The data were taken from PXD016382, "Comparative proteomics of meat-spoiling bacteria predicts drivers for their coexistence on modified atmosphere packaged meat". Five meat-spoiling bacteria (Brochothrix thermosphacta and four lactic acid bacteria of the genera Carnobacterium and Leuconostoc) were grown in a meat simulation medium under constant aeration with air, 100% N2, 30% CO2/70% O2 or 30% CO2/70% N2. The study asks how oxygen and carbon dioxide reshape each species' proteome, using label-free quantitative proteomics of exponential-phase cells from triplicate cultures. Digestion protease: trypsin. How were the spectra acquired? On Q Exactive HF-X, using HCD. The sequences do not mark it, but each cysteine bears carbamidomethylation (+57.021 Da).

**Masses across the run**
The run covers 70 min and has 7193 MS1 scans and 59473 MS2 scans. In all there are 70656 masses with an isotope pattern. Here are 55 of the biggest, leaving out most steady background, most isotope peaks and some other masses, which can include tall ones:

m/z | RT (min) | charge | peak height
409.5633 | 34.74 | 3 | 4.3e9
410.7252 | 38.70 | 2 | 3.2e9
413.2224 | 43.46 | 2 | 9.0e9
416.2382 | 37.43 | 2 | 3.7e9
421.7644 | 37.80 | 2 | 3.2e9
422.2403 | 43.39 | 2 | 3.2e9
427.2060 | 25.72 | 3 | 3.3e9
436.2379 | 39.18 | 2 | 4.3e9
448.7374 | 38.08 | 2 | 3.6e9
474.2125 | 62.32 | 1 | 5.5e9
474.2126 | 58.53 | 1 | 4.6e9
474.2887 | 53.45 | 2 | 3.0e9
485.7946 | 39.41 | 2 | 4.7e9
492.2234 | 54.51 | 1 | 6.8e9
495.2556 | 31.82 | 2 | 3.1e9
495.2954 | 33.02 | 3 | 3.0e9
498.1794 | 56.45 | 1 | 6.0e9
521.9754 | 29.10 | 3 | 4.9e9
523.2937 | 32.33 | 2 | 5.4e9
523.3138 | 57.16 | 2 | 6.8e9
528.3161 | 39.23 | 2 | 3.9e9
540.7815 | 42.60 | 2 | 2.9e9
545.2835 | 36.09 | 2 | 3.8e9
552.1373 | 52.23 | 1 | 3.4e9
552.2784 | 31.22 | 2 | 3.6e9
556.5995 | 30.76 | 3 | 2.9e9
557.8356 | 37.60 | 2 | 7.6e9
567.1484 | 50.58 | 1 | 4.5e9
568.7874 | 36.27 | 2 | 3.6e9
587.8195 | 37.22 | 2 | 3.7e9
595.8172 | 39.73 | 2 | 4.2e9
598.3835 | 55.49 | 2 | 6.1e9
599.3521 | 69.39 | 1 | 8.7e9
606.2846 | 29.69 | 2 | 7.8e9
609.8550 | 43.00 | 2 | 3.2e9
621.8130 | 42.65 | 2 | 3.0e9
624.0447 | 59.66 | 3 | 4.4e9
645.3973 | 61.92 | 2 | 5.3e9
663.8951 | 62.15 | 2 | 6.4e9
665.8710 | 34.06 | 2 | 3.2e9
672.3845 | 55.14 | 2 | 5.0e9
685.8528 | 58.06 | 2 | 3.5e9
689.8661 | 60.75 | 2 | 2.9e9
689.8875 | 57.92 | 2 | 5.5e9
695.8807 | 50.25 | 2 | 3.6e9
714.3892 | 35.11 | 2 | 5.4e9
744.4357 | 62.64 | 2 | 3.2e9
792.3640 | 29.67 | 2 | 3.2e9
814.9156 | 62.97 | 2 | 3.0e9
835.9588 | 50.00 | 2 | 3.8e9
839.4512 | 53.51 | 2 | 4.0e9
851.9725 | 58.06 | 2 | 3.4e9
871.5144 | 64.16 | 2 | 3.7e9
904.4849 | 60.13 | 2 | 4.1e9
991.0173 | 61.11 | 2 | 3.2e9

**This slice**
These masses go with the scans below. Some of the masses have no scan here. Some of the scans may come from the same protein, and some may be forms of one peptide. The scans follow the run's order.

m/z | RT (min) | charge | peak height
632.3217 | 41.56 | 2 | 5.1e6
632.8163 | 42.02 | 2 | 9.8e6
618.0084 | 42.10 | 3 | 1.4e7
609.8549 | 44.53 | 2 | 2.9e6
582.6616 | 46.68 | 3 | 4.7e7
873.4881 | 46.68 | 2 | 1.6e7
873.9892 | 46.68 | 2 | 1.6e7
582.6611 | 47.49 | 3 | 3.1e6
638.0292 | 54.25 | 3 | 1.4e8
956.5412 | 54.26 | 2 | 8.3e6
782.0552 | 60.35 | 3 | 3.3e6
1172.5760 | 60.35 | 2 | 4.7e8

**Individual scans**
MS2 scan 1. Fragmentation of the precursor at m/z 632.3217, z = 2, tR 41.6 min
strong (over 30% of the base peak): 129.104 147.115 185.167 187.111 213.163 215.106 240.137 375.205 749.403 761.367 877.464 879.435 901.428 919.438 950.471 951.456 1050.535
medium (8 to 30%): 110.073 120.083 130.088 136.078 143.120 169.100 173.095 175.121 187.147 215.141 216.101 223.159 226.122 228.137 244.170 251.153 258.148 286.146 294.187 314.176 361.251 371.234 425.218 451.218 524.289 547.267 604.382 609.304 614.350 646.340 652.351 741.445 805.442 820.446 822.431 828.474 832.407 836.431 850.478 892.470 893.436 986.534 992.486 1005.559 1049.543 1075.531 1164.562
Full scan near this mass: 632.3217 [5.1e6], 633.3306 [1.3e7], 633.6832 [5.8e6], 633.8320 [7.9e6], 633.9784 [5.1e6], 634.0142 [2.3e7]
Likeliest peptide: VDVANQEDVFK, very high
From: diacetyl reductase [(S)-acetoin forming] (CKN69_03125, A0A7Z8CZS2)
Fragment annotation: 147.115 (y1+ +K); 294.187 (y2+ +F); 879.435 (y7+); 950.471 (y8+ +A); 1049.543 (y9+ +V); 1164.562 (y10+ +D); 215.106 (b2+ +VD); 314.176 (b3+ +V); 129.104 (y1-H2O+); 130.088 (y1-NH3+); 609.304 (b6-H2O+); 187.111 (a2+); 120.083 (imm F)

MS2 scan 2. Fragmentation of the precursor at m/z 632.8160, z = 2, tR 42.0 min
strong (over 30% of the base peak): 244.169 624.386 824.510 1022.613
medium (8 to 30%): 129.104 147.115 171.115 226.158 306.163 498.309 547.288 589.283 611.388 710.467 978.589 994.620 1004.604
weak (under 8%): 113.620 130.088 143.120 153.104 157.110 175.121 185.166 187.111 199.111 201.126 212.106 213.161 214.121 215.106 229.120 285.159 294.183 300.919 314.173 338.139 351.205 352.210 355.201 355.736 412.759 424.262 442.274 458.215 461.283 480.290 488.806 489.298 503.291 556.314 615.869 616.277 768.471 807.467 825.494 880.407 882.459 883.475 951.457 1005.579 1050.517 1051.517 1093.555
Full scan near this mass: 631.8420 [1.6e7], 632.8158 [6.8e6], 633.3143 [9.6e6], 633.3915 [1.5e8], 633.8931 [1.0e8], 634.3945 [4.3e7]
Relative to scan 1, the neutral mass is about 0.99 Da heavier. Shared peaks include scan 1's b2+, b3+, y1+ and y2+. Moved by the same mass: that scan's y7+ to 880.407, y8+ to 951.457, y9+ to 1050.517.
Likeliest peptide: VDVAN[+0.9840]QEDVFK, low or VDVANQ[+0.9840]EDVFK, very low
Too few site-determining ions to place the modification firmly.
From: diacetyl reductase [(S)-acetoin forming] (CKN69_03125, A0A7Z8CZS2), if the peptide is right
Fragment annotation, taking the likeliest candidate: 147.115 (y1+ +K); 294.183 (y2+ +F); 880.407 (y7+); 951.457 (y8+ +A); 1050.517 (y9+ +V); 215.106 (b2+ +VD); 314.173 (b3+ +V); 129.104 (y1-H2O+); 130.088 (y1-NH3+); 187.111 (a2+); 1051.517 (y9+ iso1)

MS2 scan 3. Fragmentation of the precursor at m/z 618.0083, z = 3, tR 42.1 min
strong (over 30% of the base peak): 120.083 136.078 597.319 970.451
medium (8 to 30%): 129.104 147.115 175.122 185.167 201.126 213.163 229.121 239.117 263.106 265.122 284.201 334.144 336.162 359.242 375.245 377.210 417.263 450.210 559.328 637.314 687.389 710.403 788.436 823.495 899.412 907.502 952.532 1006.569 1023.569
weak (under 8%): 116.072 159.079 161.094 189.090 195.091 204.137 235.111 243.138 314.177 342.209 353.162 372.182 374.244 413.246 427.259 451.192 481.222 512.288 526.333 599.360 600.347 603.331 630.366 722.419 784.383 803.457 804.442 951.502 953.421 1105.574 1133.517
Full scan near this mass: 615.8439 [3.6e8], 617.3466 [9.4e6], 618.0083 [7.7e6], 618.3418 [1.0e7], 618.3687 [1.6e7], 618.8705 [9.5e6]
Likeliest peptide: STTTN[+0.9840]KVAFITGAGQGIGK, high
From: diacetyl reductase [(S)-acetoin forming] (CKN69_03125, A0A7Z8CZS2)
Fragment annotation: 147.115 (y1+ +K); 204.137 (y2+ +G); 374.244 (y4+ +GI); 559.328 (y6+ +GQ); 630.366 (y7+ +A); 687.389 (y8+ +G); 788.436 (y9+ +T); 189.090 (b2+ +ST); 129.104 (y1-H2O+); 161.094 (a2+); 120.083 (imm F)

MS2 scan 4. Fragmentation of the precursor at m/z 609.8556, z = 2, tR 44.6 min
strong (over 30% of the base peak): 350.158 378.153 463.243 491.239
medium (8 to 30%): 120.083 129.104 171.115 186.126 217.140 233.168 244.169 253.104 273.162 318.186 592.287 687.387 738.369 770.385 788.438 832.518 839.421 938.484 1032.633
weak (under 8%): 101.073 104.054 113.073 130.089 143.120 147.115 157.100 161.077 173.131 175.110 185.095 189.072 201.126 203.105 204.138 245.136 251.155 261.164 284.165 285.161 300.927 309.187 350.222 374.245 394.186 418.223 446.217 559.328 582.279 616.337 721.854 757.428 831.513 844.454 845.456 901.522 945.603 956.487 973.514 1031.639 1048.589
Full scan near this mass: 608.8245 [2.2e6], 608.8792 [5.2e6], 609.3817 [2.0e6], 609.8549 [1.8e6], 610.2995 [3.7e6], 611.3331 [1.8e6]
Against scan 3, this peptide measures about 633.31 Da lighter. The peaks in common include that scan's y1+, y2+, y4+, y6+, y8+ and y9+.
Likeliest peptide: VAFITGAGQGIGK, very high
From: diacetyl reductase [(S)-acetoin forming] (CKN69_03125, A0A7Z8CZS2)
Fragment annotation: 147.115 (y1+ +K); 204.138 (y2+ +G); 374.245 (y4+ +GI); 559.328 (y6+ +GQ); 687.387 (y8+ +GA); 788.438 (y9+ +T); 901.522 (y10+ +I); 1048.589 (y11+ +F); 171.115 (b2+ +VA); 318.186 (b3+ +F); 845.456 (b9+); 129.104 (y1-H2O+); 130.089 (y1-NH3+); 186.126 (y2-H2O+); 143.120 (a2+); 101.073 (imm Q); 120.083 (imm F)

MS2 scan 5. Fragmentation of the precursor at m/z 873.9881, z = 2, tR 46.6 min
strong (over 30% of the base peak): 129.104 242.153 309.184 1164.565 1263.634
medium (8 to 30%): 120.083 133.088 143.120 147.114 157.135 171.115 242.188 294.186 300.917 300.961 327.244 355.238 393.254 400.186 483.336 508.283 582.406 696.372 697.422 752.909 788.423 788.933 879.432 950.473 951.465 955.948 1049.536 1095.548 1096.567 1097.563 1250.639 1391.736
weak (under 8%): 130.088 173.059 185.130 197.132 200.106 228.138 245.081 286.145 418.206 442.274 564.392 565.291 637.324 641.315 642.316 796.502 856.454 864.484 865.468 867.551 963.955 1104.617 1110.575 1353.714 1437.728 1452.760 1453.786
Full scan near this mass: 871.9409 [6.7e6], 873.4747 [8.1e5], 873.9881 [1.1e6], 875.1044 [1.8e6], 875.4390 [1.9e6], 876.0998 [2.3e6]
Likeliest peptide: AVAIKVDVANQEDVFK with an M+1 precursor, very high
From: diacetyl reductase [(S)-acetoin forming] (CKN69_03125, A0A7Z8CZS2)
Fragment annotation: 147.114 (y1+ +K); 294.186 (y2+ +F); 393.254 (y3+ +V); 508.283 (y4+ +D); 637.324 (y5+ +E); 879.432 (y7+ +NQ); 950.473 (y8+ +A); 1049.536 (y9+ +V); 1164.565 (y10+ +D); 1263.634 (y11+ +V); 1391.736 (y12+ +K); 696.372 (y12++); 752.909 (y13++ +I); 788.423 (y14++ +A); 171.115 (b2+ +AV); 242.153 (b3+ +A); 355.238 (b4+ +I); 483.336 (b5+ +K); 582.406 (b6+ +V); 697.422 (b7+ +D); 796.502 (b8+ +V); 867.551 (b9+ +A); 1353.714 (b13+); 129.104 (y1-H2O+); 130.088 (y1-NH3+); 564.392 (b6-H2O+); 143.120 (a2+); 327.244 (a4+); 864.484 (precursor-H2O++); 157.135 (int. AI-CO); 185.130 (int. AI); 242.188 (int. IK); 245.081 (int. ED); 286.145 (int. DVA); 400.186 (int. DVAN); 442.274 (int. KVDV); 120.083 (imm F)

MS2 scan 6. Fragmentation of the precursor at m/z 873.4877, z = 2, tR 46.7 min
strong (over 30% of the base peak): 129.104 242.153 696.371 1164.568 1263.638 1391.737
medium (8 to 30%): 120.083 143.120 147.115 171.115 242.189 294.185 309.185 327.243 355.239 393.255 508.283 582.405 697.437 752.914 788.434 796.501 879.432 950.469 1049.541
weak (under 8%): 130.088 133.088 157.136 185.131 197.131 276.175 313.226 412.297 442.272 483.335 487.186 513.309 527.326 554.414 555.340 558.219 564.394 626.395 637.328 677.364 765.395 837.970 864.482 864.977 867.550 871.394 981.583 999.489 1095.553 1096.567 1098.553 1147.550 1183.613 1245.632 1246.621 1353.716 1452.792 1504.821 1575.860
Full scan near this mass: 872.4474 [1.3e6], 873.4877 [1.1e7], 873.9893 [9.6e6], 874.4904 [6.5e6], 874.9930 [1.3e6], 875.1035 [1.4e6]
Compared with scan 1, the neutral mass is about 482.33 Da heavier. Shared peaks include that scan's y1+, y2+, y7+, y8+, y9+ and y10+. Moved by the same mass: scan 1's b2+ to 697.437 (b7+ here), b3+ to 796.501 (b8+ here).
Likeliest peptide: AVAIKVDVANQEDVFK, very high
From: diacetyl reductase [(S)-acetoin forming] (CKN69_03125, A0A7Z8CZS2)
Fragment annotation: 147.115 (y1+ +K); 294.185 (y2+ +F); 393.255 (y3+ +V); 508.283 (y4+ +D); 637.328 (y5+ +E); 765.395 (y6+ +Q); 879.432 (y7+ +N); 950.469 (y8+ +A); 1049.541 (y9+ +V); 1164.568 (y10+ +D); 1263.638 (y11+ +V); 1391.737 (y12+ +K); 696.371 (y12++); 1504.821 (y13+ +I); 752.914 (y13++); 1575.860 (y14+ +A); 788.434 (y14++); 837.970 (y15++ +V); 171.115 (b2+ +AV); 242.153 (b3+ +A); 355.239 (b4+ +I); 483.335 (b5+ +K); 582.405 (b6+ +V); 697.437 (b7+ +D); 796.501 (b8+ +V); 867.550 (b9+ +A); 981.583 (b10+ +N); 1353.716 (b13+ +QED); 677.364 (b13++); 1452.792 (b14+ +V); 129.104 (y1-H2O+); 130.088 (y1-NH3+); 276.175 (y2-H2O+); 1147.550 (y10-NH3+); 1245.632 (y11-H2O+); 1246.621 (y11-NH3+); 564.394 (b6-H2O+); 143.120 (a2+); 327.243 (a4+); 554.414 (a6+); 864.482 (precursor-H2O++); 864.977 (precursor-NH3++); 157.136 (int. AI-CO); 185.131 (int. AI); 242.189 (int. IK); 313.226 (int. AIK); 412.297 (int. VAIK); 442.272 (int. KVDV); 487.186 (int. NQED); 120.083 (imm F)

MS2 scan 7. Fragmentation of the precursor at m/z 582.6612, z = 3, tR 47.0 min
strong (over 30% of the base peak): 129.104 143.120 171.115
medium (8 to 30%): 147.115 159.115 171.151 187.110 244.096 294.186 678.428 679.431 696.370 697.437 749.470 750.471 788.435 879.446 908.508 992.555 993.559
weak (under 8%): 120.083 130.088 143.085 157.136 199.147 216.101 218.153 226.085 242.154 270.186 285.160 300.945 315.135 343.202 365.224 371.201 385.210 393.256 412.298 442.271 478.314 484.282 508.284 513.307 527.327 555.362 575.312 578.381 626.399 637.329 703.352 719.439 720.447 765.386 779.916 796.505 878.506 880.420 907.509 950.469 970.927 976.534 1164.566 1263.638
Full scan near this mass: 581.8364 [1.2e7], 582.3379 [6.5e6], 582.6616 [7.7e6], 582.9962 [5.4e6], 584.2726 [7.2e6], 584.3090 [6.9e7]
Same neutral mass as scan 6, at another charge and at about the same time. Recurring here: scan 6's y4+, y5+, y6+, y8+, y10+, y11+, y12++ and y14++.
Likeliest peptide: AVAIKVDVANQEDVFK, very high
From: diacetyl reductase [(S)-acetoin forming] (CKN69_03125, A0A7Z8CZS2)
Fragment annotation: 147.115 (y1+ +K); 294.186 (y2+ +F); 393.256 (y3+ +V); 508.284 (y4+ +D); 637.329 (y5+ +E); 765.386 (y6+ +Q); 950.469 (y8+ +AN); 1164.566 (y10+ +DV); 1263.638 (y11+ +V); 696.370 (y12++ +K); 788.435 (y14++ +AI); 171.115 (b2+ +AV); 242.154 (b3+ +A); 697.437 (b7+); 796.505 (b8+ +V); 129.104 (y1-H2O+); 130.088 (y1-NH3+); 779.916 (y14-NH3++); 679.431 (b7-H2O+); 143.120 (a2+); 285.160 (int. VAN); 343.202 (int. KVD); 412.298 (int. VAIK); 442.271 (int. KVDV); 120.083 (imm F)

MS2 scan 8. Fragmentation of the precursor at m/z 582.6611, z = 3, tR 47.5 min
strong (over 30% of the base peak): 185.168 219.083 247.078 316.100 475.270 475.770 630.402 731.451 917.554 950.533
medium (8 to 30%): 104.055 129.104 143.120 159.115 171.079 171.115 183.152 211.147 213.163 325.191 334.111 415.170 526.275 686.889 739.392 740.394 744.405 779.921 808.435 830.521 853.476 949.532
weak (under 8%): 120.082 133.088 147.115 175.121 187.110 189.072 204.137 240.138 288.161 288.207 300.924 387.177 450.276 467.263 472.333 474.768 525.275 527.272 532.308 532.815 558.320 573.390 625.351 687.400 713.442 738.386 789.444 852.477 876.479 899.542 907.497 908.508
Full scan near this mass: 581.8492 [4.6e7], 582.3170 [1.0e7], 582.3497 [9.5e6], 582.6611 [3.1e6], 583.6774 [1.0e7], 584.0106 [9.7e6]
Likeliest peptide: AVAIKVDVANQEDVFK, low
From: diacetyl reductase [(S)-acetoin forming] (CKN69_03125, A0A7Z8CZS2), if the peptide is right
Fragment annotation: 147.115 (y1+ +K); 525.275 (y9++); 171.115 (b2+ +AV); 744.405 (y13-NH3++); 779.921 (y14-NH3++); 143.120 (a2+); 120.082 (imm F)

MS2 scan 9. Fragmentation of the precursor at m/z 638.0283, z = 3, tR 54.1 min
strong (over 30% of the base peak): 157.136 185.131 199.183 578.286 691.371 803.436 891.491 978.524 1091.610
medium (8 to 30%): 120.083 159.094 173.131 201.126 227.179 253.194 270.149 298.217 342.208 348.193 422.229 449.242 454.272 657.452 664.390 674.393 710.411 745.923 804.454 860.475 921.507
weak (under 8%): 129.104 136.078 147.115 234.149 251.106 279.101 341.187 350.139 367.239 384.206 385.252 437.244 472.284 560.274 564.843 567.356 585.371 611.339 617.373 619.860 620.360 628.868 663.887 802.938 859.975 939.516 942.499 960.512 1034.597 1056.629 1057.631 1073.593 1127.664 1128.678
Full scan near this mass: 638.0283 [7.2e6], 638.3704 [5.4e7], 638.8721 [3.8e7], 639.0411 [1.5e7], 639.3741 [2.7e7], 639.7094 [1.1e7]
Likeliest peptide: VFHINVAGTIWGTQAAVK, high
From: diacetyl reductase [(S)-acetoin forming] (CKN69_03125, A0A7Z8CZS2)
Fragment annotation: 147.115 (y1+ +K); 617.373 (y6+); 674.393 (y7+ +G); 860.475 (y8+ +W); 384.206 (b3+ +VFH); 611.339 (b5+ +IN); 710.411 (b6+ +V); 939.516 (b9+ +AGT); 129.104 (y1-H2O+); 422.229 (y8-NH3++); 921.507 (b9-H2O+); 1034.597 (b10-H2O+); 120.083 (imm F); 159.094 (imm W)

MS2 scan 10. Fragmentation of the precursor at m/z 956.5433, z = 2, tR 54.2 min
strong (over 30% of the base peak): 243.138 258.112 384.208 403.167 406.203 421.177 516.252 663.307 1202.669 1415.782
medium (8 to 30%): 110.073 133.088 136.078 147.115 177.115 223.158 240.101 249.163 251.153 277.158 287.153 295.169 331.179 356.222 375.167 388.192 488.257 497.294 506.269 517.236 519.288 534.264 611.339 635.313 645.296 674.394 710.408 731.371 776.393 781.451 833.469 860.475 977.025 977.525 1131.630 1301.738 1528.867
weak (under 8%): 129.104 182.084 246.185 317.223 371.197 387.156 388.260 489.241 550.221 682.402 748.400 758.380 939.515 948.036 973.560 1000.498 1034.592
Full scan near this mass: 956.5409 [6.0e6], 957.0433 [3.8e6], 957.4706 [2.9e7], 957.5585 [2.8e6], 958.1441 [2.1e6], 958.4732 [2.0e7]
The same neutral mass as scan 9, in a different charge state and at about the same time. The peaks in common include that scan's b3+, b5+, b6+, b9+, y1+, y7+ and y8+.
Likeliest peptide: VFHINVAGTIWGTQAAVK, very high
From: diacetyl reductase [(S)-acetoin forming] (CKN69_03125, A0A7Z8CZS2)
Fragment annotation: 147.115 (y1+ +K); 246.185 (y2+ +V); 317.223 (y3+ +A); 388.260 (y4+ +A); 674.394 (y7+ +GTQ); 860.475 (y8+ +W); 973.560 (y9+ +I); 1131.630 (y11+ +GT); 1202.669 (y12+ +A); 1301.738 (y13+ +V); 1415.782 (y14+ +N); 1528.867 (y15+ +I); 833.469 (y16++ +H); 384.208 (b3+ +VFH); 497.294 (b4+ +I); 611.339 (b5+ +N); 710.408 (b6+ +V); 781.451 (b7+ +A); 939.515 (b9+ +GT); 129.104 (y1-H2O+); 1034.592 (b10-H2O+); 110.073 (imm H)

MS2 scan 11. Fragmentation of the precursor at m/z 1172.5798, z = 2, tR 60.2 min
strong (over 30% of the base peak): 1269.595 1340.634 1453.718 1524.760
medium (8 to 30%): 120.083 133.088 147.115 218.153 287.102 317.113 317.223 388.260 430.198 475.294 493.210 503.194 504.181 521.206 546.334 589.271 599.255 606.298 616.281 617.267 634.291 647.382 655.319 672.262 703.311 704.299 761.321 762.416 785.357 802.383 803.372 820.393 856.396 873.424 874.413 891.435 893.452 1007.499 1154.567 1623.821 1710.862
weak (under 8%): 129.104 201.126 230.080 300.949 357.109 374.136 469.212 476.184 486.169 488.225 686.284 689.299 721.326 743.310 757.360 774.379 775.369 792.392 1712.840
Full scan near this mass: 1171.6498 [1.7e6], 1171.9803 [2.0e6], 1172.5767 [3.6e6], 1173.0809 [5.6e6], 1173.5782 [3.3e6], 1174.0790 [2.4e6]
Likeliest peptide: LSNDGFSVAIADFNMDTASAVAK, very high
From: diacetyl reductase [(S)-acetoin forming] (CKN69_03125, A0A7Z8CZS2)
Fragment annotation: 147.115 (y1+ +K); 218.153 (y2+ +A); 317.223 (y3+ +V); 388.260 (y4+ +A); 475.294 (y5+ +S); 546.334 (y6+ +A); 647.382 (y7+ +T); 762.416 (y8+ +D); 893.452 (y9+ +M); 1007.499 (y10+ +N); 1154.567 (y11+ +F); 1269.595 (y12+ +D); 1340.634 (y13+ +A); 1453.718 (y14+ +I); 1524.760 (y15+ +A); 1623.821 (y16+ +V); 1710.862 (y17+ +S); 201.126 (b2+ +LS); 430.198 (b4+ +ND); 634.291 (b6+ +GF); 721.326 (b7+ +S); 820.393 (b8+ +V); 891.435 (b9+ +A); 129.104 (y1-H2O+); 469.212 (b5-H2O+); 616.281 (b6-H2O+); 617.267 (b6-NH3+); 703.311 (b7-H2O+); 704.299 (b7-NH3+); 802.383 (b8-H2O+); 803.372 (b8-NH3+); 873.424 (b9-H2O+); 874.413 (b9-NH3+); 606.298 (a6+); 230.080 (int. ND); 287.102 (int. NDG); 317.113 (int. SND); 374.136 (int. SNDG); 120.083 (imm F)

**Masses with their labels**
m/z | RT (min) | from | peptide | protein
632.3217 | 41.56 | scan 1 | VDVANQEDVFK | diacetyl reductase [(S)-acetoin forming] (A0A7Z8CZS2)
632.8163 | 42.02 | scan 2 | VDVAN[+0.9840]QEDVFK (uncertain) | diacetyl reductase [(S)-acetoin forming] (A0A7Z8CZS2), if the peptide is right
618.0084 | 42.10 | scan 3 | STTTN[+0.9840]KVAFITGAGQGIGK | diacetyl reductase [(S)-acetoin forming] (A0A7Z8CZS2)
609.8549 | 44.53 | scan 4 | VAFITGAGQGIGK | diacetyl reductase [(S)-acetoin forming] (A0A7Z8CZS2)
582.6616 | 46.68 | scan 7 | AVAIKVDVANQEDVFK | diacetyl reductase [(S)-acetoin forming] (A0A7Z8CZS2)
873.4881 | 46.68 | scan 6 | AVAIKVDVANQEDVFK | diacetyl reductase [(S)-acetoin forming] (A0A7Z8CZS2)
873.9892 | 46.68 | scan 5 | AVAIKVDVANQEDVFK with an M+1 precursor | diacetyl reductase [(S)-acetoin forming] (A0A7Z8CZS2)
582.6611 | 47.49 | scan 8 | AVAIKVDVANQEDVFK (uncertain) | diacetyl reductase [(S)-acetoin forming] (A0A7Z8CZS2), if the peptide is right
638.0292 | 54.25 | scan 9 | VFHINVAGTIWGTQAAVK | diacetyl reductase [(S)-acetoin forming] (A0A7Z8CZS2)
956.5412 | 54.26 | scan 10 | VFHINVAGTIWGTQAAVK | diacetyl reductase [(S)-acetoin forming] (A0A7Z8CZS2)
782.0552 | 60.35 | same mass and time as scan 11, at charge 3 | LSNDGFSVAIADFNMDTASAVAK | diacetyl reductase [(S)-acetoin forming] (A0A7Z8CZS2)
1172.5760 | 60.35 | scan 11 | LSNDGFSVAIADFNMDTASAVAK | diacetyl reductase [(S)-acetoin forming] (A0A7Z8CZS2)

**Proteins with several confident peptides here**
- Scans 1, 3, 4, 5, 6, 7, 9, 10 and 11: 6 peptides of diacetyl reductase [(S)-acetoin forming] (CKN69_03125, A0A7Z8CZS2). These scans cover residues 2-20, 26-48, 57-72 and 110-127 of its 260 residues. Scans 2 and 8 may belong here too.